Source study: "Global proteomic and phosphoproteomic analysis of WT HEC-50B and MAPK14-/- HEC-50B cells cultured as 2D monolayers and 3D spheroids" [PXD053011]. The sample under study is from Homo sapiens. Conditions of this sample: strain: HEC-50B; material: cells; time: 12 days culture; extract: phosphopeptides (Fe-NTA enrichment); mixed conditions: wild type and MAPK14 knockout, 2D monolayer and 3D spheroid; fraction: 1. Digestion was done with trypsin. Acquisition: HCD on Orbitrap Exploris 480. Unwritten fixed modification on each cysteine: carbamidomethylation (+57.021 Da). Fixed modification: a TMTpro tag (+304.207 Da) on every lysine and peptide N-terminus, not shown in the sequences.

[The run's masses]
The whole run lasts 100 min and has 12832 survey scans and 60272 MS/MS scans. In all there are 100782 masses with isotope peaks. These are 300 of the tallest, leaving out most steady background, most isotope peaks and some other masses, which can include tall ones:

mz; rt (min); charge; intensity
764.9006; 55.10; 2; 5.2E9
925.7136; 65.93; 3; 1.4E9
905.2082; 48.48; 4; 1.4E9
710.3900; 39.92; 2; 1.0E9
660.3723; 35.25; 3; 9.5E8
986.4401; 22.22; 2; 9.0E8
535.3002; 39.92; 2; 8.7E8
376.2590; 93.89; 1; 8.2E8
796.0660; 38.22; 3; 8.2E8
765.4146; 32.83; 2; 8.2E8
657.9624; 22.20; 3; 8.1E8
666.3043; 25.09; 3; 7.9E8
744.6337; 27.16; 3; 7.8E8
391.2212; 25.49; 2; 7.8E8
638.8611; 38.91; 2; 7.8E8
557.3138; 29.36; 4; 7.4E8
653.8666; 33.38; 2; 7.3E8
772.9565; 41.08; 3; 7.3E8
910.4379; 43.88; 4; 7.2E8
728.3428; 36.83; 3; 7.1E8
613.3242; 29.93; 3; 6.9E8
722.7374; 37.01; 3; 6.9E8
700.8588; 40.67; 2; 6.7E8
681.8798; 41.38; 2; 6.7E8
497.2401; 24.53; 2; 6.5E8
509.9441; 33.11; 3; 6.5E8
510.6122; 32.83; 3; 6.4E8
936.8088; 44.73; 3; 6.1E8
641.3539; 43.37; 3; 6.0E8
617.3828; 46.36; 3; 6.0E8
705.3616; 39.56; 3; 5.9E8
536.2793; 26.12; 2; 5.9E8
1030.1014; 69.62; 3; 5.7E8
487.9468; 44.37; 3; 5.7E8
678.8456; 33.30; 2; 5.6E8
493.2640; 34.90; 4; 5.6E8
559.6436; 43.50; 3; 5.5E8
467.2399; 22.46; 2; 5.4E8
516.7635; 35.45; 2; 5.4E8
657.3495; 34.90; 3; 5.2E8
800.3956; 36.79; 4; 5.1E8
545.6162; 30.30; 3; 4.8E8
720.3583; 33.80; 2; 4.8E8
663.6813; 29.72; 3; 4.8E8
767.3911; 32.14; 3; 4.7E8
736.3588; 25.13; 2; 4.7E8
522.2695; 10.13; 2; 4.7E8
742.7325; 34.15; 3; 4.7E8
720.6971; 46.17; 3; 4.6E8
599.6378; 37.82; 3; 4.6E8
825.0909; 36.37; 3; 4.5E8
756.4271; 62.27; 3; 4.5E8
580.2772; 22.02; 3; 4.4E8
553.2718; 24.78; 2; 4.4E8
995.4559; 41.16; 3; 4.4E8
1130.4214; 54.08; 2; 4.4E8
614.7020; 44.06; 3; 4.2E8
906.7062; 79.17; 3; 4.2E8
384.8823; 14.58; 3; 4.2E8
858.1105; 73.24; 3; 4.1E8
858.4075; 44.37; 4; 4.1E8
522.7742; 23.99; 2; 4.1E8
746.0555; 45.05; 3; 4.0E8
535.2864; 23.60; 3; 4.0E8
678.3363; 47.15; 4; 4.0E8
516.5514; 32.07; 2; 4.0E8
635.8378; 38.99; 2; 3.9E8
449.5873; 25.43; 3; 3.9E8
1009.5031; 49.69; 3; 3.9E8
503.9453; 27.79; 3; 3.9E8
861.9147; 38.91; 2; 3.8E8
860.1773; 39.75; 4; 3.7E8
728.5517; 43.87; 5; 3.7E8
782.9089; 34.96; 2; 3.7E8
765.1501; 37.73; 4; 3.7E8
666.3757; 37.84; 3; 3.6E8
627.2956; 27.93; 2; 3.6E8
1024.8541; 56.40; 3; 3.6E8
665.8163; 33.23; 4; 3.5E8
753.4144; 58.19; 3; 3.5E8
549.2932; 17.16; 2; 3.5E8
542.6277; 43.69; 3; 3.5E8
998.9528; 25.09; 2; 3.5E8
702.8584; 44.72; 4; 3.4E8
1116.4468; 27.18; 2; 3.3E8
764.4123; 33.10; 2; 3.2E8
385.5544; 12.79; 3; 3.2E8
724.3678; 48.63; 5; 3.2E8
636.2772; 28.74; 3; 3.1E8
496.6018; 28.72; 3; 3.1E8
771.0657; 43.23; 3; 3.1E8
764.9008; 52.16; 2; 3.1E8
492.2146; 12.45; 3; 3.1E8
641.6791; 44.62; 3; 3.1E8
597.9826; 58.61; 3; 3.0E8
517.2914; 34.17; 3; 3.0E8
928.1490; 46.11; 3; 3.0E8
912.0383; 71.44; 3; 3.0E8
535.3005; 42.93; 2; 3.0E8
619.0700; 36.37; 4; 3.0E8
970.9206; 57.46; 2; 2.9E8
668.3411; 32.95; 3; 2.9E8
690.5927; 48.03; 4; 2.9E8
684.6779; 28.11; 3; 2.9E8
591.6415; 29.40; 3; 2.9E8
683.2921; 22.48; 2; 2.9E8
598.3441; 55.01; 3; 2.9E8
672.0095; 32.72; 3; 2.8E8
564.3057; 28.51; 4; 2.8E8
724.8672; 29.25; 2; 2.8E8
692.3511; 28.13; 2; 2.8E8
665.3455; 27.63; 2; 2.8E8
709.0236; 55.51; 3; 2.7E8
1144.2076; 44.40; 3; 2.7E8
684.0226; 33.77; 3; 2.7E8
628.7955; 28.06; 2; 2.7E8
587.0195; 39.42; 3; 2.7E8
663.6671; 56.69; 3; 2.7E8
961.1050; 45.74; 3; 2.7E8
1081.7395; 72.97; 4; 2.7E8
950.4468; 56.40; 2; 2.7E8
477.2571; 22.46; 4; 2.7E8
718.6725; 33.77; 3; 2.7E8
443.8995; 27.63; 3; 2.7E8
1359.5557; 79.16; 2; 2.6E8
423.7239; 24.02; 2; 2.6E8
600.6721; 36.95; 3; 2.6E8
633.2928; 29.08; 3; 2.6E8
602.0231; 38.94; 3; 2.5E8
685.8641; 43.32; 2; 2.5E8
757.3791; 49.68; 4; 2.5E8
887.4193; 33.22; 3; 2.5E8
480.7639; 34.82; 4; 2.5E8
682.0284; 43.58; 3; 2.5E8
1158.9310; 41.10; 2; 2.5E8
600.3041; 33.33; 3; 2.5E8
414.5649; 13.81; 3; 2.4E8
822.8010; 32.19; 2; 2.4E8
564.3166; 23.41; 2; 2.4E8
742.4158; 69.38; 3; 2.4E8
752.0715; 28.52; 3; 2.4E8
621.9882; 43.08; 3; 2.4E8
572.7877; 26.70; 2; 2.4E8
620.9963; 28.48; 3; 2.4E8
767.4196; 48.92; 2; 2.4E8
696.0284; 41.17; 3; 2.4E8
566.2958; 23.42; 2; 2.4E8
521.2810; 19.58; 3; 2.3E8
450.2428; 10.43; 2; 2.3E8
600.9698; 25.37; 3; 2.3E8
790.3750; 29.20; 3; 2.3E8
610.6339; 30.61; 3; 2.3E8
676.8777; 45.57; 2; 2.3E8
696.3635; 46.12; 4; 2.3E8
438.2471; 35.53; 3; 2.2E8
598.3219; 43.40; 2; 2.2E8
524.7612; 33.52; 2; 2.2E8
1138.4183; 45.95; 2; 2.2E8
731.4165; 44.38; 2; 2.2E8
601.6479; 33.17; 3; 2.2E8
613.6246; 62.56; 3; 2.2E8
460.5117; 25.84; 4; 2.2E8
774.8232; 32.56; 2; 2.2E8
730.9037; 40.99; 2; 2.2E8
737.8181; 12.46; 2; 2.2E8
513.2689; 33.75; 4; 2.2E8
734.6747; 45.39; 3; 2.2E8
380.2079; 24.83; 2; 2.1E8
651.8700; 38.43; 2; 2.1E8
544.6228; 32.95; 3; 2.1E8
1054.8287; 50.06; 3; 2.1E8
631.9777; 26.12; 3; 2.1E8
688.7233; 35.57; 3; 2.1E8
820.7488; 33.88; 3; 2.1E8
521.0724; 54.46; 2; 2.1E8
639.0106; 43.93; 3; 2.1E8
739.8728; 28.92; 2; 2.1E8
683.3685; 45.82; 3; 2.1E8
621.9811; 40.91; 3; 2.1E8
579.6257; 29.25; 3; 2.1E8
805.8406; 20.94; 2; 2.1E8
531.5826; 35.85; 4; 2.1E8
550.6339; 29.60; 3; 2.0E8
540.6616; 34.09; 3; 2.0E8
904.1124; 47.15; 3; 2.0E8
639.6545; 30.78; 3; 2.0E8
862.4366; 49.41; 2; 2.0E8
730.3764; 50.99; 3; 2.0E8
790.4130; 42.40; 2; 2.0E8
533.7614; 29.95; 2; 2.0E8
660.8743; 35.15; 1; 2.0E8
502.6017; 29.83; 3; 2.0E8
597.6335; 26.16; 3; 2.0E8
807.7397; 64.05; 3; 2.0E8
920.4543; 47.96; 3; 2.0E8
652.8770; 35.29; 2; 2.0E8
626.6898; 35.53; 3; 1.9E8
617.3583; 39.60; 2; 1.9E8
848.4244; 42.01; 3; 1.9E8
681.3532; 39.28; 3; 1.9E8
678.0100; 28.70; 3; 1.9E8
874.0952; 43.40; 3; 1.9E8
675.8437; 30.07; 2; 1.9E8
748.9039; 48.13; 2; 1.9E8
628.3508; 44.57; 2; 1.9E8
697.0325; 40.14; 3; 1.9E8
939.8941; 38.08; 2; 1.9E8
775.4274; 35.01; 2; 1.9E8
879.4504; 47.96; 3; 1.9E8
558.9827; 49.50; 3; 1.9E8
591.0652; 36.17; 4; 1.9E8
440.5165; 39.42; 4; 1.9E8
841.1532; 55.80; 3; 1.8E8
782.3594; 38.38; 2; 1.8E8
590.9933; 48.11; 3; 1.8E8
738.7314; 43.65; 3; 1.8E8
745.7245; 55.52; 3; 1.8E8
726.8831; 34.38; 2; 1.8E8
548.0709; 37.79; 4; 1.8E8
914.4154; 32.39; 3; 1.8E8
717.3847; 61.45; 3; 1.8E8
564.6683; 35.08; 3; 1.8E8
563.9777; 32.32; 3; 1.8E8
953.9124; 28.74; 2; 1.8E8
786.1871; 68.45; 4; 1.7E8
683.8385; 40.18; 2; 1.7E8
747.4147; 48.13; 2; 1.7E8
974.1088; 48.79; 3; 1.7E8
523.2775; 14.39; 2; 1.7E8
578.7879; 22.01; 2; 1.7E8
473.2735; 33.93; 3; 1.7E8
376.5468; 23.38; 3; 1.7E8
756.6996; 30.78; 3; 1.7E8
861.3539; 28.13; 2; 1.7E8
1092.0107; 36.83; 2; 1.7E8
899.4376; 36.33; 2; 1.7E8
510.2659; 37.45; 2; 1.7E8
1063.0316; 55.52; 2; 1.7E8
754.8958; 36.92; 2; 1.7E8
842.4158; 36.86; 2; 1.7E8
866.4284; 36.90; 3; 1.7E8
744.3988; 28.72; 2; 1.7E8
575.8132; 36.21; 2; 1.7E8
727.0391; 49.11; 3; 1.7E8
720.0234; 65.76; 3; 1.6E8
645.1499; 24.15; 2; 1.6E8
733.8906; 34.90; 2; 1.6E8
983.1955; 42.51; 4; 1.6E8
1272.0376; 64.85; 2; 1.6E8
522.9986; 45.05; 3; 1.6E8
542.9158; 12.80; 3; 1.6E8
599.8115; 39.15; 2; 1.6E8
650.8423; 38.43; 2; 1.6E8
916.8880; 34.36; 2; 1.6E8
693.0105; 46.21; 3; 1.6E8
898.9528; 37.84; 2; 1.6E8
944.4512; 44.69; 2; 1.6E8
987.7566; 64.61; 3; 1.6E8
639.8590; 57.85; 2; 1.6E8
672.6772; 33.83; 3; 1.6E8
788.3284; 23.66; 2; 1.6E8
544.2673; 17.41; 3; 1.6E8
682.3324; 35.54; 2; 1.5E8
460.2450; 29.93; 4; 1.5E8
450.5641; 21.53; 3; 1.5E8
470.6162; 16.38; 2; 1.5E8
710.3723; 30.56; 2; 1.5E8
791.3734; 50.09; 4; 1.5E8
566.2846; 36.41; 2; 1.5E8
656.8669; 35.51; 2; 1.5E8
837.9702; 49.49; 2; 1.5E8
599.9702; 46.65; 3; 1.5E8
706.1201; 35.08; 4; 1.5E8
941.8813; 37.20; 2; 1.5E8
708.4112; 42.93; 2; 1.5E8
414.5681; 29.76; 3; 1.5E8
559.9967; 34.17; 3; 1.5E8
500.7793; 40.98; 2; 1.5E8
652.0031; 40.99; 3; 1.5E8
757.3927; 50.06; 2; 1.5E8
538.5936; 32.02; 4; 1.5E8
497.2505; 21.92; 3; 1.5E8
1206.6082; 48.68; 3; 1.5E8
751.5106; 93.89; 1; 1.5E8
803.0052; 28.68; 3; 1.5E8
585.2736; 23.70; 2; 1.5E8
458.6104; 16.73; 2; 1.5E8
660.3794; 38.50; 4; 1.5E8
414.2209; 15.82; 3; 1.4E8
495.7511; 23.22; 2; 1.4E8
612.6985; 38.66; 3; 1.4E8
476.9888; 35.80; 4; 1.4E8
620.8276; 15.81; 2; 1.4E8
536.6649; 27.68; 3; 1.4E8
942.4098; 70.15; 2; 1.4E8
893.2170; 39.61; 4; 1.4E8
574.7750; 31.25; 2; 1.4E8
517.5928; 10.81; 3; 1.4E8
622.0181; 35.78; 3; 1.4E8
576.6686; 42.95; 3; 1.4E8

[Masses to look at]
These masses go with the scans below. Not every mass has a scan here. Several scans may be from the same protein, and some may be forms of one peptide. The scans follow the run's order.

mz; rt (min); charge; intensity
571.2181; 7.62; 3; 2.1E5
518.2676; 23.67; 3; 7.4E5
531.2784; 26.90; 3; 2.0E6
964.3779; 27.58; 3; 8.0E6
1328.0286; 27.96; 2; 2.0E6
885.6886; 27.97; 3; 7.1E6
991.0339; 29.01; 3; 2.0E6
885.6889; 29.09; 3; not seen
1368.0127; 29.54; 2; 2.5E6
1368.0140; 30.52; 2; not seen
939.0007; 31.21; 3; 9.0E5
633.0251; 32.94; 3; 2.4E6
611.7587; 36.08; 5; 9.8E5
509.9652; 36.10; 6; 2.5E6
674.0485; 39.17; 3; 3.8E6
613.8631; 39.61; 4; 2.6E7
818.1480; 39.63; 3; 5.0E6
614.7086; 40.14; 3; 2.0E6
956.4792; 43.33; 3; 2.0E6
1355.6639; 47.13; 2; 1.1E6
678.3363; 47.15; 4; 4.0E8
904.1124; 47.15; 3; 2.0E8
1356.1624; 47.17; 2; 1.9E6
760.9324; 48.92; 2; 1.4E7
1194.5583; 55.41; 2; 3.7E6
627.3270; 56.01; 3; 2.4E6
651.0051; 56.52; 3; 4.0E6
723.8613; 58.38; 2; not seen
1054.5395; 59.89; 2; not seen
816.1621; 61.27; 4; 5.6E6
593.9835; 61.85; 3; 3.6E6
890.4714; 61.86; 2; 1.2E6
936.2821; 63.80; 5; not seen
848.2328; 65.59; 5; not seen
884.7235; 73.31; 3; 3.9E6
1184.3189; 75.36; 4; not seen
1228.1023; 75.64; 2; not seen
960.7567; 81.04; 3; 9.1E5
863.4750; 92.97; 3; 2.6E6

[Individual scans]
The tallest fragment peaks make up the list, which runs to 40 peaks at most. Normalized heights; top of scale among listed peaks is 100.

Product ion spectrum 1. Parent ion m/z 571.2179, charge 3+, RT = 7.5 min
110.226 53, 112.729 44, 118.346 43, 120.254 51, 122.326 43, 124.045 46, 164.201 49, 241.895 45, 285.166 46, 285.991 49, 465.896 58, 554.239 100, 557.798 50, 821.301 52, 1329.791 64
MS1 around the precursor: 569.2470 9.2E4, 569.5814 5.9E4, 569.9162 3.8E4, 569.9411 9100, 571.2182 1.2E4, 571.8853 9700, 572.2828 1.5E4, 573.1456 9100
Assigned peaks: -
Leading candidate: not identified

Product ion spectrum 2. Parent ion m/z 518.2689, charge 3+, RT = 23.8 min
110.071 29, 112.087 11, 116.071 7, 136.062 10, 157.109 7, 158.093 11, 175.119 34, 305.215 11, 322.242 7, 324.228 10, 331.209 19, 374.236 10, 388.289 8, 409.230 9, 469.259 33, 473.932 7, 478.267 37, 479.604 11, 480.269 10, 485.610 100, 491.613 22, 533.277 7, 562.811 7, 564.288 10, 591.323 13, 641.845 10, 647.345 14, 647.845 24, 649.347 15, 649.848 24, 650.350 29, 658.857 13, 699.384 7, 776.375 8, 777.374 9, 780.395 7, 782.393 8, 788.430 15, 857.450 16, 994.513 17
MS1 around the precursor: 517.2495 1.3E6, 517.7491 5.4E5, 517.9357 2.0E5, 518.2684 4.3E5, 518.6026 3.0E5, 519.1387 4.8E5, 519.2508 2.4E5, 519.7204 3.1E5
Assigned peaks:
485.610: parent-H3PO4^3+
175.119: y1
110.071: imm(H)
331.209: y3
994.513: y9-H3PO4
857.450: y8-H3PO4
788.430: y7
591.323: b8-H3PO4^2+
112.087: imm(R-NH3)
158.093: y1-NH3
305.215: tag ion
157.109: y1-H2O
562.811: b7-H3PO4^2+
Leading candidate: RHS[Phospho]SQIEGVR - 0.85; else RHSS[Phospho]QIEGVR - 0.10

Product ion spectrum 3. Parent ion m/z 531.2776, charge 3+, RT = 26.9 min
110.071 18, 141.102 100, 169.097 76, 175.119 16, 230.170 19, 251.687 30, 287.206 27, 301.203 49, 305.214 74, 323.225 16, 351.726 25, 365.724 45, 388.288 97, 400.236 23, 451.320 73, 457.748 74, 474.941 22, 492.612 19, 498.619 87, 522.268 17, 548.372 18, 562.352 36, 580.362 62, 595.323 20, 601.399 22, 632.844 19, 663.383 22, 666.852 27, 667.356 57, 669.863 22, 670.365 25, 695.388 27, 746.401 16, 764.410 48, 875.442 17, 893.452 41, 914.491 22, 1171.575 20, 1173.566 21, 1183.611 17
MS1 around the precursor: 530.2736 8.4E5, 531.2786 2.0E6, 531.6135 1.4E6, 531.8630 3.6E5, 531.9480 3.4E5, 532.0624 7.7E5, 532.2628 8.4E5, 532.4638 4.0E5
Assigned peaks:
498.619: parent-H3PO4^3+
305.214: tag ion
301.203: y5^2+
365.724: y6^2+
400.236: y7-H3PO4^2+
601.399: y5
175.119: y1
Leading candidate: WGFS[Phospho]ESLLIR - 0.40; else RDST[Phospho]EAPK - 0.05

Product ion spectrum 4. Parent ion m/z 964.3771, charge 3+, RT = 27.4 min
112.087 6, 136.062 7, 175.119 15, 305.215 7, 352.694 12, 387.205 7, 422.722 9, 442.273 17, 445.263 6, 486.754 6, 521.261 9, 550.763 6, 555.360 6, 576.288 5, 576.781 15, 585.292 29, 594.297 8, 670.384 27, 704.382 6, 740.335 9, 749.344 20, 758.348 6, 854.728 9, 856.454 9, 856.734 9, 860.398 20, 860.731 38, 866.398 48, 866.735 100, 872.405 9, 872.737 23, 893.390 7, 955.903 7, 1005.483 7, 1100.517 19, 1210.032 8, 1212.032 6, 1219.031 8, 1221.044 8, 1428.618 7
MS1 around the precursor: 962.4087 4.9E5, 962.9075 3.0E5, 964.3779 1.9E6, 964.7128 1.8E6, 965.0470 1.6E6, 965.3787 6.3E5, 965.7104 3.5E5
Assigned peaks:
670.384: b3
1100.517: b7
442.273: b1
175.119: y1
352.694: y7^2+
422.722: y9-H3PO4^2+
856.454: b5
1428.618: b11-H3PO4
387.205: y8-H3PO4^2+
305.215: tag ion
555.360: b2
486.754: y10-H3PO4^2+
704.382: y7
445.263: y4
550.763: b7^2+
112.087: imm(R-NH3)
Leading candidate: HLDGEEDGSS[Phospho]DQS[Phospho]QAS[Phospho]GTTGGRR - 0.35; else HLDGEEDGS[Phospho]S[Phospho]DQSQAS[Phospho]GTTGGRR - 0.25; else HLDGEEDGS[Phospho]SDQS[Phospho]QAS[Phospho]GTTGGRR - 0.25

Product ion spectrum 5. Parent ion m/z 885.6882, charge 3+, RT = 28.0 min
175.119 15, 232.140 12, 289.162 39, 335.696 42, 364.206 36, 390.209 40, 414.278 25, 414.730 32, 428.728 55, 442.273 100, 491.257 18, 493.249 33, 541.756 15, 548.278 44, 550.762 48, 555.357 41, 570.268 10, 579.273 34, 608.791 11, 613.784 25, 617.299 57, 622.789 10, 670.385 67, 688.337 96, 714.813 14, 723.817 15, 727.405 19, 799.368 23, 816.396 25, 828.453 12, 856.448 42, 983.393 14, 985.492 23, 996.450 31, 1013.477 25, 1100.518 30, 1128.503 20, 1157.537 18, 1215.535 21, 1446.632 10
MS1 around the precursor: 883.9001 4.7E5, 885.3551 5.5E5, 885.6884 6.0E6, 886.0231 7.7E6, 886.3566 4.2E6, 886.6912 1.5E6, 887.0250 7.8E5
Assigned peaks:
442.273: b1
688.337: y8-H3PO4
670.385: b3
617.299: y7-H3PO4
428.728: b5^2+
550.762: b7^2+
548.278: y6
335.696: b3^2+
856.448: b5
555.357: b2
390.209: y4
289.162: y3
364.206: b4^2+
579.273: b8^2+
493.249: b6^2+
1100.518: b7
414.278: a1
613.784: b9-H2O^2+
816.396: y9-H3PO4
985.492: b6
727.405: b4
491.257: y5
1157.537: b8
175.119: y1
723.817: b11^2+
541.756: b7-H2O^2+
714.813: b11-H2O^2+
983.393: y10-H3PO4
828.453: a5
232.140: y2
570.268: b8-H2O^2+
1446.632: b11
622.789: b9^2+
Leading candidate: HLDGEEDGSSDQS[Phospho]QAS[Phospho]GTTGGR - 0.98

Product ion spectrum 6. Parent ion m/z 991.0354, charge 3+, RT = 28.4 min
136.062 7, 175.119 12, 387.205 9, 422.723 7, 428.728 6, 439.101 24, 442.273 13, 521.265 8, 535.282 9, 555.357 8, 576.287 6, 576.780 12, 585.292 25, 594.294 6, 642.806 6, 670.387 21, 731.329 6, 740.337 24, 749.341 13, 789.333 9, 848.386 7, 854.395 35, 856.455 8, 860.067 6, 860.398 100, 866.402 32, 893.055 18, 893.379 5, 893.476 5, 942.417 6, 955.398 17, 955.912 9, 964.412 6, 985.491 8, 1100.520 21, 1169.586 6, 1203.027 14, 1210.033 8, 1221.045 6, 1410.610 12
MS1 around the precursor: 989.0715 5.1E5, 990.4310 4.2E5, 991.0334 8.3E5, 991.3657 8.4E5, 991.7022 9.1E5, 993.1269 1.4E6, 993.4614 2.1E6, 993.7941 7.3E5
Assigned peaks:
670.387: b3
1100.520: b7
442.273: b1
175.119: y1
387.205: y8-H3PO4^2+
555.357: b2
856.455: b5
985.491: b6
422.723: y9-H3PO4^2+
942.417: y9
428.728: b5^2+
Leading candidate: HLDGEEDGS[Phospho]S[Phospho]DQS[Phospho]QAS[Phospho]GTTGGRR - 0.45; else HLDGEEDGS[Phospho]S[Phospho]DQS[Phospho]QASGT[Phospho]TGGRR - 0.15; else HLDGEEDGS[Phospho]S[Phospho]DQS[Phospho]QASGTT[Phospho]GGRR - 0.15

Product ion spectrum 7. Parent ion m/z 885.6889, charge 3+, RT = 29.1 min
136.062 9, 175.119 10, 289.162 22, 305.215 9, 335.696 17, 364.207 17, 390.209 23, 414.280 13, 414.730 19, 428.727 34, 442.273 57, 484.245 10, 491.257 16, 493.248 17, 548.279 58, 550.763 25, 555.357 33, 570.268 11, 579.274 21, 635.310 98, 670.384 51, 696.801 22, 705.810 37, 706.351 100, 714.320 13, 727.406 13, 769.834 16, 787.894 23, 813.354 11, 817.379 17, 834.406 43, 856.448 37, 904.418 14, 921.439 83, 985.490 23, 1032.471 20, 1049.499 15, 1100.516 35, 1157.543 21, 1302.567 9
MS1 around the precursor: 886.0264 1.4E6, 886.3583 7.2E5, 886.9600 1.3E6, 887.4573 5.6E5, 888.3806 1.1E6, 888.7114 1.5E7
The same precursor as scan 5. A modification may sit on another residue here, which would move the fragments between the two sites. Recurring here: that scan's b7^2+, b8, b8^2+, y1, y3, y4, y5 and y6.
Assigned peaks:
706.351: y8
635.310: y7
921.439: y10
548.279: y6
442.273: b1
670.384: b3
834.406: y9
856.448: b5
1100.516: b7
428.727: b5^2+
555.357: b2
550.763: b7^2+
390.209: y4
985.490: b6
289.162: y3
579.274: b8^2+
1157.543: b8
1032.471: y11-NH3
335.696: b3^2+
493.248: b6^2+
364.207: b4^2+
817.379: y9-NH3
491.257: y5
1049.499: y11
904.418: y10-NH3
414.280: a1
727.406: b4
570.268: b8-H2O^2+
175.119: y1
484.245: b6-H2O^2+
305.215: tag ion
Leading candidate: HLDGEEDGS[Phospho]S[Phospho]DQSQASGTTGGR - 0.99

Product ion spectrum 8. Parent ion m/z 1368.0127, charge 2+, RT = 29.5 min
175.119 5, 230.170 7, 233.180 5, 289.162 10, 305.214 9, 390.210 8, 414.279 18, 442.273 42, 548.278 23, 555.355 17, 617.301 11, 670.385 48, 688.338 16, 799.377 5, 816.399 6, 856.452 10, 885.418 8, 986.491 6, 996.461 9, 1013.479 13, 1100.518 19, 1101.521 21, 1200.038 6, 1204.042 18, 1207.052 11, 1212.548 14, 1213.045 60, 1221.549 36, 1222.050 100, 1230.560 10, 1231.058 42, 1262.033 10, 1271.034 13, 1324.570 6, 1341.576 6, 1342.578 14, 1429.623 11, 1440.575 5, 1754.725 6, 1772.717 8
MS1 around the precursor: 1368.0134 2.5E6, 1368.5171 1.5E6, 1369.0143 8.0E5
Assigned peaks:
670.385: b3
442.273: b1
548.278: y6
1101.521: b7 M+1
1100.518: b7
414.279: a1
555.355: b2
688.338: y8-H3PO4
617.301: y7-H3PO4
289.162: y3
856.452: b5
305.214: tag ion
390.210: y4
816.399: y9-H3PO4
175.119: y1
Leading candidate: HLDGEEDGS[Phospho]S[Phospho]DQSQAS[Phospho]GTTGGR - 0.45; else HLDGEEDGSS[Phospho]DQS[Phospho]QAS[Phospho]GTTGGR - 0.25; else HLDGEEDGS[Phospho]SDQS[Phospho]QAS[Phospho]GTTGGR - 0.25

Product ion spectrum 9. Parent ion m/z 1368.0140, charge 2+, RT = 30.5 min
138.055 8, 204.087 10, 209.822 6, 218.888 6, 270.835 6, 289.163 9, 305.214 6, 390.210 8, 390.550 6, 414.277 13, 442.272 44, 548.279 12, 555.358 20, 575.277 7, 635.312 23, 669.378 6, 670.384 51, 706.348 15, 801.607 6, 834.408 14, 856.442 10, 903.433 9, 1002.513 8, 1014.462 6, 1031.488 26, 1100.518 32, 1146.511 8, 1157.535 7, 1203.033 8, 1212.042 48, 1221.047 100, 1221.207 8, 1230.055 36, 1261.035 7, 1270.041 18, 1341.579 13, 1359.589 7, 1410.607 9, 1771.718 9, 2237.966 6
Against scan 7, this peptide measures about 79.97 Da heavier. The peaks in common include scan 7's b7, b8, y3, y4, y6, y7, y8 and y9.
Assigned peaks:
670.384: b3
442.272: b1
1100.518: b7
1031.488: y11-H3PO4
635.312: y7
555.358: b2
706.348: y8
834.408: y9
414.277: a1
548.279: y6
856.442: b5
903.433: y10-H3PO4
289.163: y3
1146.511: y12-H3PO4
390.210: y4
1157.535: b8
305.214: tag ion
Leading candidate: HLDGEEDGS[Phospho]S[Phospho]DQS[Phospho]QASGTTGGR - 0.98

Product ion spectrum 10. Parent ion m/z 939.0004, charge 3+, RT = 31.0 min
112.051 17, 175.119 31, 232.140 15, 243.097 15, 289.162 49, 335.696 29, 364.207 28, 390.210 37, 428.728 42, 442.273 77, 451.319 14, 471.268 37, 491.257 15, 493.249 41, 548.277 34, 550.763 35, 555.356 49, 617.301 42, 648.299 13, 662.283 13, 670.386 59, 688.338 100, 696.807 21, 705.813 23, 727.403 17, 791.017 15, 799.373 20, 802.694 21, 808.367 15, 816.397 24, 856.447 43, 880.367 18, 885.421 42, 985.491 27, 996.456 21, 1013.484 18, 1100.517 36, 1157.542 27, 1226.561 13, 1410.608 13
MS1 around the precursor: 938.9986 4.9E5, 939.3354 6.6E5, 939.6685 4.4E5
Against scan 9, this peptide measures about 79.97 Da heavier. The peaks in common include scan 9's b2, b3, b5, b7, b8, y3, y4 and y6.
Assigned peaks:
688.338: y8-H3PO4
442.273: b1
670.386: b3
289.162: y3
555.356: b2
856.447: b5
617.301: y7-H3PO4
428.728: b5^2+
493.249: b6^2+
390.210: y4
1100.517: b7
550.763: b7^2+
548.277: y6
175.119: y1
335.696: b3^2+
364.207: b4^2+
985.491: b6
1157.542: b8
816.397: y9-H3PO4
727.403: b4
491.257: y5
232.140: y2
1226.561: b9-H3PO4
Leading candidate: HLDGEEDGS[Phospho]S[Phospho]DQS[Phospho]QAS[Phospho]GTTGGR - 0.90

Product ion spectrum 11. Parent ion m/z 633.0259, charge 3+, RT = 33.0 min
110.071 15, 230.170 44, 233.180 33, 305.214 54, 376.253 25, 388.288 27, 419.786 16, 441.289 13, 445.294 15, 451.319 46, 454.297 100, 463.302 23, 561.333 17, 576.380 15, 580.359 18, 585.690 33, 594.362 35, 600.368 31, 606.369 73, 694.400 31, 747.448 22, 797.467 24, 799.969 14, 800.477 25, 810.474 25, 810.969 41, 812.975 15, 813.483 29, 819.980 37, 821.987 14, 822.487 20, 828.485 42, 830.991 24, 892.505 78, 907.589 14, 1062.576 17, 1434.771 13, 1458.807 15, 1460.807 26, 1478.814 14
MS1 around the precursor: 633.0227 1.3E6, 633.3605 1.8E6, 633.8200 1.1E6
Assigned peaks:
454.297: b3-H3PO4^2+
892.505: y5
305.214: tag ion
451.319: y1
600.368: parent-H3PO4^3+
694.400: y3
580.359: y2
1062.576: y7-H3PO4
419.786: b2^2+
907.589: b3-H3PO4
Leading candidate: KTS[Phospho]PTNEK - 0.98

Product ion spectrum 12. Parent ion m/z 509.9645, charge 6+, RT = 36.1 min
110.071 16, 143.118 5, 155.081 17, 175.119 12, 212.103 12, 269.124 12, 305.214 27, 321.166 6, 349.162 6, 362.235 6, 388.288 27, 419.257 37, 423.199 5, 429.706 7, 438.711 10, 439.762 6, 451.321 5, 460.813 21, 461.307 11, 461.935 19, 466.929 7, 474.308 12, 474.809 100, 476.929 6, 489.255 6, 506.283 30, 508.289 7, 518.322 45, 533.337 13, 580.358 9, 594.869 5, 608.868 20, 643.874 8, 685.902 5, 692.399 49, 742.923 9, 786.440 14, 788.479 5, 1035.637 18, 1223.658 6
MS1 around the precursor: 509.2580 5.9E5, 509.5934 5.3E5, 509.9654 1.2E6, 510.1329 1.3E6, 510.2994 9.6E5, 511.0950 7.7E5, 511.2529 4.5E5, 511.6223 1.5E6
Assigned peaks:
474.809: b4^2+
692.399: y10^2+
518.322: y6^2+
419.257: b2
506.283: y4
305.214: tag ion
608.868: b8^2+
461.935: y10^3+
1035.637: y6
155.081: internal GP
110.071: imm(H)
786.440: y12^2+
269.124: internal PGGG
212.103: internal PGG
175.119: y1
580.358: b7^2+
742.923: y11^2+
643.874: y9^2+
349.162: internal PGGH
489.255: y4-NH3
362.235: b1
423.199: internal PGGGPG
685.902: b10^2+
Leading candidate: GGPKPGGGPGLSTPGGHPKPPHR - 0.99

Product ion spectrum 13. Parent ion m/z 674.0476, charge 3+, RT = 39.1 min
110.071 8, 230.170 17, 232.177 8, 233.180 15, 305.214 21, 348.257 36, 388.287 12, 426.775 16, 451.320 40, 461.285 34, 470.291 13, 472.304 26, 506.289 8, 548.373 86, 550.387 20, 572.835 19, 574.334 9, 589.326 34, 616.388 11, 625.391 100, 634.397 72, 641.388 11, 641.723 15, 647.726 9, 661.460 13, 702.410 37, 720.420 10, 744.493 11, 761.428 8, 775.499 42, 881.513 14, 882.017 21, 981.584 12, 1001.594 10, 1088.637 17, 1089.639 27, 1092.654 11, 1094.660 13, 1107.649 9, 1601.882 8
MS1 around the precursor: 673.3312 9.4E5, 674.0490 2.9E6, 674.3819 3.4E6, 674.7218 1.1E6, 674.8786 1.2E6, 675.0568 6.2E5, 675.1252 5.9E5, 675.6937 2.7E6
Assigned peaks:
775.499: y4
451.320: y1
461.285: b3-H3PO4^2+
305.214: tag ion
550.387: y2
426.775: b2^2+
641.723: parent-H3PO4^3+ M+1
641.388: parent-H3PO4^3+
1001.594: y6
574.334: b5-H3PO4^2+
Leading candidate: KDS[Phospho]PEPQVK - 0.99

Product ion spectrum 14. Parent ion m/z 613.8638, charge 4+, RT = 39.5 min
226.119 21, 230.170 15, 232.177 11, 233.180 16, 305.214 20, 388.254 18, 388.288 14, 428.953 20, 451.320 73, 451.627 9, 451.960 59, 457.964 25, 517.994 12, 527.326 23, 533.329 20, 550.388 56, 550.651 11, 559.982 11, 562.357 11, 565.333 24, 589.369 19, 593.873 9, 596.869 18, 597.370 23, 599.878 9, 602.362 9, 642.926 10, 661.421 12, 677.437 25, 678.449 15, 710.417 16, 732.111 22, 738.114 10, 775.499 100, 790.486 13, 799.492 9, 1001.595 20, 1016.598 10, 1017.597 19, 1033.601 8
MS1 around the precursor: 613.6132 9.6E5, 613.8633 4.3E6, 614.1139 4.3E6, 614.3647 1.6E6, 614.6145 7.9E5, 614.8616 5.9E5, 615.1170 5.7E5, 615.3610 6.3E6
Compared with scan 13, the neutral mass is about 432.31 Da heavier. Recurring here: scan 13's y1, y2, y4 and y6. Shifted by that mass, divided by the ion's charge: that scan's b2^2+ to 642.926 (b3^2+ here).
Assigned peaks:
775.499: y4
451.320: y1
550.388: y2
677.437: b4-H3PO4^2+
226.119: internal PQ
305.214: tag ion
1001.595: y6
428.953: b3^3+
589.369: parent-H3PO4^4+
388.254: y4^2+
678.449: y3
790.486: b6-H3PO4^2+
661.421: y3-NH3
559.982: b6^3+
642.926: b3^2+
Leading candidate: KKDS[Phospho]PEPQVK - 0.99

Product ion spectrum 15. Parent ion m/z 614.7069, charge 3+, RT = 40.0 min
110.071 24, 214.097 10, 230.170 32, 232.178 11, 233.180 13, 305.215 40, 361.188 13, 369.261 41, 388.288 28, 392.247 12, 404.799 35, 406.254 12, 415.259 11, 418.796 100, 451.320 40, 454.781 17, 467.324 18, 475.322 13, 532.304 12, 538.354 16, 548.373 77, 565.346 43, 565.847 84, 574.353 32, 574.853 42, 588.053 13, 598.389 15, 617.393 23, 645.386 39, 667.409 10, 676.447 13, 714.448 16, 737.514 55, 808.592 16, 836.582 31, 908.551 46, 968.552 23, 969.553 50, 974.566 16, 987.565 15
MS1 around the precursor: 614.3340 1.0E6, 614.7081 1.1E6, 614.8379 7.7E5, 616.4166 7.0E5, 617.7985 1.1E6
Assigned peaks:
418.796: b2^2+
548.373: y2
737.514: b1
908.551: y6-H3PO4
369.261: b1^2+
451.320: y1
305.215: tag ion
836.582: b2
617.393: y3-H3PO4
467.324: b3^2+
454.781: y6-H3PO4^2+
714.448: y4-H3PO4
808.592: a2
406.254: y5-H3PO4^2+
Leading candidate: KVPPPS[Phospho]PK - 0.99

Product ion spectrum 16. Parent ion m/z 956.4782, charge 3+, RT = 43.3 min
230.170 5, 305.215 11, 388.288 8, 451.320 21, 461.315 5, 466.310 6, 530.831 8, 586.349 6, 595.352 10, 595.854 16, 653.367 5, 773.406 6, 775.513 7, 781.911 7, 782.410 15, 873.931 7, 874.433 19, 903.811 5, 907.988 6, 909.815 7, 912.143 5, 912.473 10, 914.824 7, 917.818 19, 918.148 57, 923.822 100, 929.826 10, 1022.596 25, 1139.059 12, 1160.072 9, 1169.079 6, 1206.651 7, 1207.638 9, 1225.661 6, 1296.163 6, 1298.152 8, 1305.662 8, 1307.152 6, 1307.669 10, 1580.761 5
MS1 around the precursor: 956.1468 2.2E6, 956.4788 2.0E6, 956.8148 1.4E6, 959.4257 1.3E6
Assigned peaks:
1022.596: b6
451.320: y1
874.433: y12-H3PO4^2+ M+1
595.854: y7^2+ M+1
782.410: y10^2+ M+1
305.215: tag ion
595.352: y7^2+
530.831: y6^2+
873.931: y12-H3PO4^2+
775.513: y4
1206.651: b8-H3PO4
781.911: y10^2+
466.310: y5^2+
586.349: y7-H2O^2+
461.315: b1
Leading candidate: RGLLYDS[Phospho]DEEDEERPARK as its M+1 isotope - 0.90

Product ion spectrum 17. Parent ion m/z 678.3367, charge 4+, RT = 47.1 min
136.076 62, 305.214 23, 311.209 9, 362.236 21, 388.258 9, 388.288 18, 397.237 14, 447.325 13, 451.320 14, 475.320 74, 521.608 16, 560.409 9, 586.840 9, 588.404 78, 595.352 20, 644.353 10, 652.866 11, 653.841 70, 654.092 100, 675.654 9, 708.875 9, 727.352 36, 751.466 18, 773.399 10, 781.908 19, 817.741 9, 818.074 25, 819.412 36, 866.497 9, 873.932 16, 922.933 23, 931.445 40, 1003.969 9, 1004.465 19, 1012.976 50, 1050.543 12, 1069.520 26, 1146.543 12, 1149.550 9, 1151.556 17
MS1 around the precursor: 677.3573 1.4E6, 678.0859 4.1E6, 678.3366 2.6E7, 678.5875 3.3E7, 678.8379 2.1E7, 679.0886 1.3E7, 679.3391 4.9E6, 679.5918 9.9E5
Assigned peaks:
654.092: parent-H3PO4^4+ M+1
588.404: b3
475.320: b2
653.841: parent-H3PO4^4+
136.076: imm(Y)
1012.976: y14-H3PO4^2+
931.445: y13-H3PO4^2+
1069.520: y15-H3PO4^2+
305.214: tag ion
362.236: b1
595.352: y7^2+
781.908: y10^2+
751.466: b4
873.932: y12-H3PO4^2+
521.608: y10^3+
451.320: y1
397.237: y7^3+
447.325: a2
1050.543: b7-H3PO4
652.866: y8^2+
644.353: y8-NH3^2+
773.399: y10-NH3^2+
311.209: y5^3+
560.409: a3
388.258: y4^2+
708.875: y9-NH3^2+
586.840: y7-NH3^2+
866.497: b5
Leading candidate: GLLYDS[Phospho]DEEDEERPARK - 0.99

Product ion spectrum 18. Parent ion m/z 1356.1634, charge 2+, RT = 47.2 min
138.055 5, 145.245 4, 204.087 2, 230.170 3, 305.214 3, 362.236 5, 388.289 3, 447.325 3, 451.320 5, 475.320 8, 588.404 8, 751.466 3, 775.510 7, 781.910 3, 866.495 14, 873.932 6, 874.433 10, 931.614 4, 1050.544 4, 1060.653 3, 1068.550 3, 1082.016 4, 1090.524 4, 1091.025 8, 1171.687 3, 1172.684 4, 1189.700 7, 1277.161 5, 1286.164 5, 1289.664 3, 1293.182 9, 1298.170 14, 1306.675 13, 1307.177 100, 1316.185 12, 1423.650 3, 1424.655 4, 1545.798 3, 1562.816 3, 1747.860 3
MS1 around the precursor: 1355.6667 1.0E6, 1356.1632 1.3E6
Assigned peaks:
1307.177: parent-H3PO4^2+ M+1
866.495: b5
1306.675: parent-H3PO4^2+
874.433: y12-H3PO4^2+ M+1
588.404: b3
475.320: b2
775.510: y4
1189.700: y7
873.932: y12-H3PO4^2+
362.236: b1
451.320: y1
931.614: y5
1050.544: b7-H3PO4
1424.655: b10-H3PO4 M+1
1172.684: y7-H2O M+1
305.214: tag ion
1423.650: b10-H3PO4
751.466: b4
447.325: a2
1562.816: y10
1545.798: y10-NH3
1171.687: y7-H2O
1060.653: y6
781.910: y10^2+
Leading candidate: GLLYDS[Phospho]DEEDEERPARK as its M+1 isotope - 0.99

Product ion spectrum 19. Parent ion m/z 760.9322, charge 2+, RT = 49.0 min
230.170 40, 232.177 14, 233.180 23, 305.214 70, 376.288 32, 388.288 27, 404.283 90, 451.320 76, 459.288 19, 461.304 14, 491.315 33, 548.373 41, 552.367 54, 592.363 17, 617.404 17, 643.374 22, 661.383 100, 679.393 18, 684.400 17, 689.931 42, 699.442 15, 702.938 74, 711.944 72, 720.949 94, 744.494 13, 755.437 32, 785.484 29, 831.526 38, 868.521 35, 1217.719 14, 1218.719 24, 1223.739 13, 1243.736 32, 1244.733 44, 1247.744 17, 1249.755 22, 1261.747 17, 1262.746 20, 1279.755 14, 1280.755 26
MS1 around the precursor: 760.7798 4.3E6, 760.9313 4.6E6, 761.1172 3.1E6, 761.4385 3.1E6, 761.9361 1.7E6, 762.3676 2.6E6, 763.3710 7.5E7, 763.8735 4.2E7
Assigned peaks:
661.383: b4-H3PO4
404.283: b1
451.320: y1
711.944: parent-H3PO4^2+
305.214: tag ion
552.367: y2
831.526: y5-H3PO4
491.315: b2
376.288: a1
592.363: b3
744.494: y4-H2O
Leading candidate: VSTS[Phospho]PLTK - 0.85; else VSTSPLT[Phospho]K - 0.15

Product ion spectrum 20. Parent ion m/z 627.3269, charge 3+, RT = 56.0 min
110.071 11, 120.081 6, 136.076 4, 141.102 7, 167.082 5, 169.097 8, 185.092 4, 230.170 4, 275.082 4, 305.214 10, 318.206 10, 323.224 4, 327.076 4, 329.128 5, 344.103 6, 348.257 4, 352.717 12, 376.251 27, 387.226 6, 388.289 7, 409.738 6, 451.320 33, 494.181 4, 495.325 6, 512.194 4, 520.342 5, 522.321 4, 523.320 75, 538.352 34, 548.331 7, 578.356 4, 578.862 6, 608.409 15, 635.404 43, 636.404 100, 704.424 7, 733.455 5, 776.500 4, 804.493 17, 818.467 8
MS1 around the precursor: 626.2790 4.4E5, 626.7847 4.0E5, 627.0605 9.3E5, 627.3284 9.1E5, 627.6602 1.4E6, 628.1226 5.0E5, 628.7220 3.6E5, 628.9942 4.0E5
Assigned peaks:
636.404: b3
523.320: b2
635.404: y3
538.352: y2
451.320: y1
376.251: b1
804.493: b5
608.409: a3
352.717: y4-H3PO4^2+
305.214: tag ion
318.206: y3^2+
818.467: y5-H3PO4
169.097: internal PA
704.424: y4-H3PO4
141.102: internal PA-CO
409.738: y5-H3PO4^2+
120.081: imm(F)
495.325: a2
167.082: internal PS-H2O
329.128: internal PAC
520.342: y2-H2O
733.455: b4
348.257: a1
776.500: a5
185.092: internal PS
275.082: internal CN
Leading candidate: AFLPACNS[Phospho]PSK - 0.99

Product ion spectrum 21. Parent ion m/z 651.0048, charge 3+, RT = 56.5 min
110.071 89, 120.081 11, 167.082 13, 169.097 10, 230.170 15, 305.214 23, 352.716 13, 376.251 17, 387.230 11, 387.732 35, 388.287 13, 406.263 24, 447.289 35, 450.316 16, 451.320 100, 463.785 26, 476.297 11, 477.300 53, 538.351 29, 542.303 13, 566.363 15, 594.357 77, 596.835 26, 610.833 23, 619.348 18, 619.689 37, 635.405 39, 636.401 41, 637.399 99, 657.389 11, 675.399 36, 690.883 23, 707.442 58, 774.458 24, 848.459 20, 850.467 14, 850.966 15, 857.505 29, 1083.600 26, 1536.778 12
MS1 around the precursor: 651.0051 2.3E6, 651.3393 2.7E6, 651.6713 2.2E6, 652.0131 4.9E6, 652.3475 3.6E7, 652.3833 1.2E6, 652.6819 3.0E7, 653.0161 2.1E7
Against scan 20, the neutral mass is about 71.03 Da heavier. Shared peaks include scan 20's b1, y1, y2 and y3. Shifted by that mass: scan 20's b2 to 594.357 (b3 here), b3 to 707.442 (b4 here).
Assigned peaks:
451.320: y1
594.357: b3
707.442: b4
635.405: y3
447.289: b2
538.351: y2
305.214: tag ion
376.251: b1
566.363: a3
352.716: y4-H3PO4^2+
120.081: imm(F)
Leading candidate: AAFLPACNS[Phospho]PSK - 0.99

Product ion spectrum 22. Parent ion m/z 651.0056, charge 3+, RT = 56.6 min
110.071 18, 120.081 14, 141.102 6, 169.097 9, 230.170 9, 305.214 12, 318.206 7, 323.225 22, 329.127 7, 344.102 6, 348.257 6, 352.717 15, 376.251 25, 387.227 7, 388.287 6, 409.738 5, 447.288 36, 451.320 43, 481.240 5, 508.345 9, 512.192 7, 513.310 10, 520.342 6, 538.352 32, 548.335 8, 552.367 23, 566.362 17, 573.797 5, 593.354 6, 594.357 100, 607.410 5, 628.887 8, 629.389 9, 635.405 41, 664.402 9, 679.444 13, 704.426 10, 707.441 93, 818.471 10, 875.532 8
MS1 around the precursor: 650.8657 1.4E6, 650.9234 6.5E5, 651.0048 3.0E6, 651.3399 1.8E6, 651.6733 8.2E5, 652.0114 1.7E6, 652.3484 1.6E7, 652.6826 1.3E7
The same precursor as scan 21 and at about the same time. Shared peaks include scan 21's b1, b2, b3, b4, y1, y2 and y3.
Assigned peaks:
594.357: b3
707.441: b4
451.320: y1
635.405: y3
447.288: b2
538.352: y2
376.251: b1
566.362: a3
352.717: y4-H3PO4^2+
120.081: imm(F)
679.444: a4
305.214: tag ion
704.426: y4-H3PO4
818.471: y5-H3PO4
169.097: internal PA
875.532: b6
318.206: y3^2+
329.127: internal PAC
141.102: internal PA-CO
520.342: y2-H2O
348.257: a1
409.738: y5-H3PO4^2+
573.797: y8-H3PO4^2+
Leading candidate: AAFLPACNS[Phospho]PSK - 0.99

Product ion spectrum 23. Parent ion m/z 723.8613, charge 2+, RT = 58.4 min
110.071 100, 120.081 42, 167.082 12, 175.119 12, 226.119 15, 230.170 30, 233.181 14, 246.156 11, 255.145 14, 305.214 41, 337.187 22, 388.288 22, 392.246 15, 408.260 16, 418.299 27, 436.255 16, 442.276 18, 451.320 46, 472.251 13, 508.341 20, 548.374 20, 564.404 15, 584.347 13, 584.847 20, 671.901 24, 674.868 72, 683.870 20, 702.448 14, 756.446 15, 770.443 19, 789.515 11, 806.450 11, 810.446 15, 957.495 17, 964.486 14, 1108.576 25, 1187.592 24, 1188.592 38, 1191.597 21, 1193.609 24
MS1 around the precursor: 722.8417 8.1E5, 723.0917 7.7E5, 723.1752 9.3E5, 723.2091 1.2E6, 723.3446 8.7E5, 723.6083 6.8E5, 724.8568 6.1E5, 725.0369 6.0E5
Assigned peaks:
674.868: parent-H3PO4^2+
305.214: tag ion
442.276: y4
957.495: y8-H3PO4
392.246: b1
255.145: y2-NH3
964.486: b6-H3PO4
175.119: y1
Leading candidate: SPS[Phospho]WYGIPR - 0.98

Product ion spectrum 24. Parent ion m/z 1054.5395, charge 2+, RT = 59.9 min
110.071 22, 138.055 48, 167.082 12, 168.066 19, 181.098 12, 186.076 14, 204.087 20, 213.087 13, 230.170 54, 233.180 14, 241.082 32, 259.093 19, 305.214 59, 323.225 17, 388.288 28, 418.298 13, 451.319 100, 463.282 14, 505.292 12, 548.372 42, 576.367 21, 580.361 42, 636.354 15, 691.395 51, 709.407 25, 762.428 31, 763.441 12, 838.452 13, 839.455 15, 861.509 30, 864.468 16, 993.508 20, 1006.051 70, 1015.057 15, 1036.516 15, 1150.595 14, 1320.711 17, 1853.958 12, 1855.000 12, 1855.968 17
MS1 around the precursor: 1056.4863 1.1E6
Assigned peaks:
451.319: y1
305.214: tag ion
691.395: b4
548.372: a3
580.361: y2
762.428: b5
861.509: b6
709.407: y3
576.367: b3
1036.516: y6-H3PO4
463.282: b2
838.452: y4
Leading candidate: GTLDAVLT[Phospho]DEEEK - 0.99

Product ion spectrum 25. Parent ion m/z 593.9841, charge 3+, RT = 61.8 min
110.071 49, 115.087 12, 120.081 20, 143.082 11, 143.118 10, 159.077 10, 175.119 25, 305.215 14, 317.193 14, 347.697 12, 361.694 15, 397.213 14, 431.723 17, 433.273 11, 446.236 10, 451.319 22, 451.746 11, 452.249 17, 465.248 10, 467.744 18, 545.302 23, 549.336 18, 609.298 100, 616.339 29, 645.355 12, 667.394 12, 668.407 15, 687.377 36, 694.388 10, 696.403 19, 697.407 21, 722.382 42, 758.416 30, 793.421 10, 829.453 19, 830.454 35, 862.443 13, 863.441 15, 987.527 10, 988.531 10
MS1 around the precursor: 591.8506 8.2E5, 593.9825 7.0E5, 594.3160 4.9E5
Assigned peaks:
609.298: b3
722.382: b4
687.377: y7
758.416: y8
616.339: y6
175.119: y1
545.302: y5
829.453: y9
305.215: tag ion
317.193: y3
862.443: b6-H2O
115.087: internal AA-CO
143.082: internal AA
159.077: internal AS
694.388: a4
465.248: b1
988.531: y11 M+1
793.421: b5
987.527: y11
446.236: y4
Leading candidate: CSGIASAAAAAVEAAR - 0.99

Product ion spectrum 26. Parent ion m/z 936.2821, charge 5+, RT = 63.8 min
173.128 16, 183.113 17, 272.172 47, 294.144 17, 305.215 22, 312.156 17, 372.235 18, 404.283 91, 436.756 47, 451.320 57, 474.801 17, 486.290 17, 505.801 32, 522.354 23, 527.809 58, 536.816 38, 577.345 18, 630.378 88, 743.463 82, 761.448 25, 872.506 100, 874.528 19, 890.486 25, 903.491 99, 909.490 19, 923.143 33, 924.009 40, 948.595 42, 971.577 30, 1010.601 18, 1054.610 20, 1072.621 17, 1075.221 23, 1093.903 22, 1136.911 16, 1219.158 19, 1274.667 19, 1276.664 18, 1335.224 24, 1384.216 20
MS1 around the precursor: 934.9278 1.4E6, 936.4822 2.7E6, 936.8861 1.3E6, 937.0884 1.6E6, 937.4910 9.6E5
Assigned peaks:
872.506: b5
404.283: b1
630.378: b3
743.463: b4
272.172: y2
948.595: y5
924.009: y14^2+
923.143: y22^3+
971.577: b6
1335.224: y22-H3PO4^2+
305.215: tag ion
1384.216: y22^2+
1054.610: b7-H2O
1072.621: b7
474.801: y5^2+
Leading candidate: VPEIEVTVEGPNNNNPQTSAVRT[Phospho]PTQTNGSNVPFKPR - 0.60; else VPEIEVTVEGPNNNNPQTS[Phospho]AVRTPTQTNGSNVPFKPR - 0.10; else VPEIEVTVEGPNNNNPQTSAVRTPTQTNGS[Phospho]NVPFKPR - 0.05; else VPEIEVTVEGPNNNNPQT[Phospho]SAVRTPTQTNGSNVPFKPR - 0.05

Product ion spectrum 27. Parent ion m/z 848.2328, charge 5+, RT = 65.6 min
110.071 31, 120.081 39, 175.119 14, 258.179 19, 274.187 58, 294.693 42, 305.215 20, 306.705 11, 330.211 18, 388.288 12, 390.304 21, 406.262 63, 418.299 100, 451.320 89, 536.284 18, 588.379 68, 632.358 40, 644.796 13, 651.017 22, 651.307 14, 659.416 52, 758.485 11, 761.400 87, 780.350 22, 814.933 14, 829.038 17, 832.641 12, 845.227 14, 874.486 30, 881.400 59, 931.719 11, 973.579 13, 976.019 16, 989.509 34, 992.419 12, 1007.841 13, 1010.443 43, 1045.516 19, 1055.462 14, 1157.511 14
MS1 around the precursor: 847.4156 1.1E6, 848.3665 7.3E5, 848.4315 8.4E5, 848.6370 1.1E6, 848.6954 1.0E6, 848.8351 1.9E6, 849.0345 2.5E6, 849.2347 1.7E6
Assigned peaks:
418.299: b1
451.320: y1
120.081: imm(F)
110.071: imm(H)
390.304: a1
305.215: tag ion
536.284: y6^2+
973.579: b6
Leading candidate: LPPYPTHEMDGHFMGATSRLPPNLSNPNMDYK as its M+1 isotope - 0.50; else LPPLNSDIGGSSANVPDLMDEFIAERLRSGNASTMTR as its M+1 isotope - 0.10

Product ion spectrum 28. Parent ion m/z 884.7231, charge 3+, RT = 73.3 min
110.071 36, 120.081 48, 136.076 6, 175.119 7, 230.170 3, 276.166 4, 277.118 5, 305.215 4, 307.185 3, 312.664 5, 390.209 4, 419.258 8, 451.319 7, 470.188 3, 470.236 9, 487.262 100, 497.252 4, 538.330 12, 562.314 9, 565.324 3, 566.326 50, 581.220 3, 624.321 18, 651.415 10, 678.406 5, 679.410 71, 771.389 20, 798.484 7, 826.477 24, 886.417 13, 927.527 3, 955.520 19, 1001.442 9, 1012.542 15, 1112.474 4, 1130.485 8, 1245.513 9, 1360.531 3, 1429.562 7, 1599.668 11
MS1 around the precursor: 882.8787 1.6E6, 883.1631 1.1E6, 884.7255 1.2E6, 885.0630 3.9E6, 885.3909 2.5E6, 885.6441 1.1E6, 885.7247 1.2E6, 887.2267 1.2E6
Assigned peaks:
487.262: y4
679.410: b4
566.326: b3
120.081: imm(F)
110.071: imm(H)
826.477: b5
771.389: y6
955.520: b6
624.321: y5
1012.542: b7
886.417: y7
538.330: a3
1599.668: y14-H3PO4
651.415: a4
1001.442: y8
470.236: y4-NH3
1245.513: y10
419.258: b2
1130.485: y9
175.119: y1
798.484: a5
1429.562: y12-H3PO4
312.664: y5^2+
277.118: internal FE
1112.474: y9-H2O
390.209: y3
305.215: tag ion
276.166: y2
1360.531: y11
927.527: a6
Leading candidate: GGFLFEGLS[Phospho]DDEDDFHPNTR - 0.99

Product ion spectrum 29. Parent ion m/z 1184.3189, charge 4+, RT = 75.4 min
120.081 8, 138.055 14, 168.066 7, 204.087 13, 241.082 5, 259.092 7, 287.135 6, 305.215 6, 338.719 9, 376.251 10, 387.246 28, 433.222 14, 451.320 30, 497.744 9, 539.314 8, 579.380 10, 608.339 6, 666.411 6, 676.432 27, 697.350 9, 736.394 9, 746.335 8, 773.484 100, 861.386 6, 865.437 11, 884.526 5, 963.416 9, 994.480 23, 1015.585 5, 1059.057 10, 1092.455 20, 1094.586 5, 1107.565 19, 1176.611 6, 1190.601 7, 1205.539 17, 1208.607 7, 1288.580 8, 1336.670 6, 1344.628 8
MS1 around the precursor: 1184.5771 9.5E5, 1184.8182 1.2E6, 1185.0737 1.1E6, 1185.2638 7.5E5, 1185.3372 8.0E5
Assigned peaks:
773.484: y4
451.320: y1
387.246: y4^2+
676.432: y3
994.480: b6-H3PO4
1092.455: b6
1107.565: b7-H3PO4
1205.539: b7
865.437: b5-H3PO4
579.380: y2
1059.057: y15^2+
376.251: b1
963.416: b5
736.394: b4-H3PO4
338.719: y3^2+
120.081: imm(F)
539.314: b2
1288.580: b8-H2O
1208.607: b8-H3PO4
259.092: internal EE
608.339: b3-H3PO4
305.215: tag ion
1336.670: b9-H3PO4
287.135: internal TQG
1094.586: y16^2+
241.082: internal EE-H2O
1015.585: y6
Leading candidate: AYS[Phospho]QEEITQGFEETGDTLYAPYSTHFQLQNQPPQK - 0.90

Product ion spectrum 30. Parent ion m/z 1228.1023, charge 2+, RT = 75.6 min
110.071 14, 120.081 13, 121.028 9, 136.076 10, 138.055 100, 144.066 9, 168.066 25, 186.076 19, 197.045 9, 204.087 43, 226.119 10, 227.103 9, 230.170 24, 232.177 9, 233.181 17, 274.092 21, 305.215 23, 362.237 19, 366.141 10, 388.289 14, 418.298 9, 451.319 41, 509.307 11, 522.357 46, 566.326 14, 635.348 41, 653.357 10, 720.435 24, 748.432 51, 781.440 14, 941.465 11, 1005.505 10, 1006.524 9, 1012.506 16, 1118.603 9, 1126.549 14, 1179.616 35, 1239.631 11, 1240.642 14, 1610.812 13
Assigned peaks:
748.432: b5-H3PO4
522.357: y2
635.348: b4-H3PO4
451.319: y1
305.215: tag ion
362.237: b1
1012.506: y7
1126.549: y8
1240.642: y9 M+1
566.326: b3
781.440: y5
120.081: imm(F)
941.465: y6
509.307: b2
1239.631: y9
1005.505: b7-H3PO4
1118.603: b8-H3PO4
Leading candidate: GFGS[Phospho]LPCILNACSGDAK - 0.99

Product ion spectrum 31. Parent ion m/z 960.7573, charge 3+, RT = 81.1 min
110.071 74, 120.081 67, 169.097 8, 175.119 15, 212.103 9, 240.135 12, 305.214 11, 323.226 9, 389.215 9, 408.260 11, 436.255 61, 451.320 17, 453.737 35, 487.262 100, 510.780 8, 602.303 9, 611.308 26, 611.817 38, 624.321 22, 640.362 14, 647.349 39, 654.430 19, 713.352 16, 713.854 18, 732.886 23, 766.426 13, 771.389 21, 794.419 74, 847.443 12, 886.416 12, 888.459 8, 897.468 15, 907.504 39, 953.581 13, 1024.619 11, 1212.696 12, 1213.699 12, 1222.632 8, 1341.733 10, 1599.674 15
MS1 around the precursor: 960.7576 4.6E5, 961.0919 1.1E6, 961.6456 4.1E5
Compared with scan 28, the neutral mass is about 228.10 Da heavier. The peaks in common include scan 28's y1, y4, y5, y6 and y7. Moved by the same mass: that scan's b2 to 647.349 (b4 here), b3 to 794.419 (b5 here), b4 to 907.504 (b6 here).
Assigned peaks:
487.262: y4
794.419: b5
110.071: imm(H)
120.081: imm(F)
436.255: b1
907.504: b6
647.349: b4
624.321: y5
771.389: y6
175.119: y1
1599.674: y14-H3PO4
766.426: a5
886.416: y7
408.260: a1
305.214: tag ion
212.103: internal PN
1222.632: b9-H2O
Leading candidate: MPGGFLFEGLS[Phospho]DDEDDFHPNTR - 0.90

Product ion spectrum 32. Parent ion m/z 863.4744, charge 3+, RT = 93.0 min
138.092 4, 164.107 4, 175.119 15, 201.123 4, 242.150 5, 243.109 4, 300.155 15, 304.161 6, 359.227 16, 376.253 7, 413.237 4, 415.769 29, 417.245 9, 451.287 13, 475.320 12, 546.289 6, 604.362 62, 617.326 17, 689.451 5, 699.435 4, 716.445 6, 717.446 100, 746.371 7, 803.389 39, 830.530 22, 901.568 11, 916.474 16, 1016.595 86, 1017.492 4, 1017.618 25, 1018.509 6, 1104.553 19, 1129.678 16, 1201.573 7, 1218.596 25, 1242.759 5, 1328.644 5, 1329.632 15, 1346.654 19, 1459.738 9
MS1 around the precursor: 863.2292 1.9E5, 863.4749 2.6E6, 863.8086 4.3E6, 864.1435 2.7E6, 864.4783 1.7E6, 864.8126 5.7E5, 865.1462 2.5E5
Assigned peaks:
717.446: b4
1016.595: b7
604.362: b3
803.389: y7
1218.596: y11
830.530: b5
1104.553: y10
1346.654: y12
617.326: y5
1129.678: b8
916.474: y8
300.155: internal LAD
1329.632: y12-NH3
175.119: y1
475.320: b2
901.568: b6
417.245: y3
1459.738: y13
1201.573: y11-NH3
376.253: b1
746.371: y6
304.161: y2
546.289: y4
242.150: internal IQ
1242.759: b9
689.451: a4
1328.644: y12-H2O
243.109: internal QN
413.237: internal ILAD
699.435: b4-H2O
Leading candidate: AVEILADIIQNSTLGEAEIER - 0.99

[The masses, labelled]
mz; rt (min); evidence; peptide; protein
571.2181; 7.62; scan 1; unassigned; -
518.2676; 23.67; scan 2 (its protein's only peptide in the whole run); RHS[Phospho]SQIEGVR (site uncertain); BRWD3 (rests on one peptide)
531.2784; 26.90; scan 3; WGFS[Phospho]ESLLIR (only a guess); PMPCB, if the peptide is right
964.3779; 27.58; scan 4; HLDGEEDGSS[Phospho]DQS[Phospho]QAS[Phospho]GTTGGRR (site uncertain); MAGED2
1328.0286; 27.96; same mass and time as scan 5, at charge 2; HLDGEEDGSSDQS[Phospho]QAS[Phospho]GTTGGR; MAGED2
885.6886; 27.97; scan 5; HLDGEEDGSSDQS[Phospho]QAS[Phospho]GTTGGR; MAGED2
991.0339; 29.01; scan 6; HLDGEEDGS[Phospho]S[Phospho]DQS[Phospho]QAS[Phospho]GTTGGRR (only a guess); MAGED2, if the peptide is right
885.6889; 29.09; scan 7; HLDGEEDGS[Phospho]S[Phospho]DQSQASGTTGGR; MAGED2
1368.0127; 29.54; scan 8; HLDGEEDGS[Phospho]S[Phospho]DQSQAS[Phospho]GTTGGR (site uncertain); MAGED2
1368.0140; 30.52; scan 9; HLDGEEDGS[Phospho]S[Phospho]DQS[Phospho]QASGTTGGR; MAGED2
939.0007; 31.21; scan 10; HLDGEEDGS[Phospho]S[Phospho]DQS[Phospho]QAS[Phospho]GTTGGR; MAGED2
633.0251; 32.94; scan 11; KTS[Phospho]PTNEK; ATAD5
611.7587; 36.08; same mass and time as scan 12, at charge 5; GGPKPGGGPGLSTPGGHPKPPHR; SFPQ
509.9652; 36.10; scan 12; GGPKPGGGPGLSTPGGHPKPPHR; SFPQ
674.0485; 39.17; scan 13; KDS[Phospho]PEPQVK; CLMN
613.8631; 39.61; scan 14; KKDS[Phospho]PEPQVK; CLMN
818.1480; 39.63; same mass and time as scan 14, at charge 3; KKDS[Phospho]PEPQVK; CLMN
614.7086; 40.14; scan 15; KVPPPS[Phospho]PK; ATAD5
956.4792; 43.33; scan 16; RGLLYDS[Phospho]DEEDEERPARK as its M+1 isotope; MCM2
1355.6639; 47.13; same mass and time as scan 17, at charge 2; GLLYDS[Phospho]DEEDEERPARK; MCM2
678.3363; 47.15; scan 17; GLLYDS[Phospho]DEEDEERPARK; MCM2
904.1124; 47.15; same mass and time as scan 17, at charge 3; GLLYDS[Phospho]DEEDEERPARK; MCM2
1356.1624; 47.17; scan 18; GLLYDS[Phospho]DEEDEERPARK as its M+1 isotope; MCM2
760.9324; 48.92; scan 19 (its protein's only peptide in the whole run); VSTS[Phospho]PLTK (site uncertain); TMX2 (rests on one peptide)
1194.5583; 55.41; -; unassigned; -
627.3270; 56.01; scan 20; AFLPACNS[Phospho]PSK; C2CD5
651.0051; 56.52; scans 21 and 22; AAFLPACNS[Phospho]PSK; C2CD5
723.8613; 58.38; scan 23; SPS[Phospho]WYGIPR; GTF2I
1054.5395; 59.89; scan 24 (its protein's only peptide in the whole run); GTLDAVLT[Phospho]DEEEK; METTL13 (rests on one peptide)
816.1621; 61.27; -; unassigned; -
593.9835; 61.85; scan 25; CSGIASAAAAAVEAAR; QPRT
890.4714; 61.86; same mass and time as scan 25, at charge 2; CSGIASAAAAAVEAAR; QPRT
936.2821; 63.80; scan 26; VPEIEVTVEGPNNNNPQTSAVRT[Phospho]PTQTNGSNVPFKPR (site uncertain); GTF2I
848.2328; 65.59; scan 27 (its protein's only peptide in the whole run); LPPYPTHEMDGHFMGATSRLPPNLSNPNMDYK as its M+1 isotope (uncertain); TET2, if the peptide is right (rests on one peptide)
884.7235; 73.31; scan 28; GGFLFEGLS[Phospho]DDEDDFHPNTR; UBL7
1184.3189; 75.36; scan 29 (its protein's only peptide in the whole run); AYS[Phospho]QEEITQGFEETGDTLYAPYSTHFQLQNQPPQK; GPRC5A (rests on one peptide)
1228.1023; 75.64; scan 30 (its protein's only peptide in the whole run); GFGS[Phospho]LPCILNACSGDAK; SPIRE2 (rests on one peptide)
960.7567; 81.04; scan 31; MPGGFLFEGLS[Phospho]DDEDDFHPNTR; UBL7
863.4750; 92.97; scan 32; AVEILADIIQNSTLGEAEIER; PMPCB

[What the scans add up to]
- Scans 4, 5, 7, 8, 9 and 10: 2 peptides of Melanoma-associated antigen D2 (MAGED2, Q9UNF1). These scans cover residues 182-204 of its 606 residues. Scan 6 may belong here too.
- Scans 11 and 15: 2 peptides of ATPase family AAA domain-containing protein 5 (ATAD5, Q96QE3). These scans cover residues 68-75 and 1217-1224 of its 1844 residues.
- Scans 13 and 14: 2 peptides of Calmin (CLMN, Q96JQ2). These scans cover residues 616-625 of its 1002 residues.
- Scans 16, 17 and 18: 2 peptides of DNA replication licensing factor MCM2 (MCM2, P49736). These scans cover residues 133-150 of its 904 residues.
- Scans 20, 21 and 22: 2 peptides of C2 domain-containing protein 5 (C2CD5, Q86YS7). These scans cover residues 252-263 of its 1000 residues.
- Scans 23 and 26: 2 peptides of General transcription factor II-I (GTF2I, P78347). These scans cover residues 515-523 and 681-717 of its 998 residues.
- Scans 28 and 31: 2 peptides of Ubiquitin-like protein 7 (UBL7, Q96S82). These scans cover residues 220-241 of its 380 residues.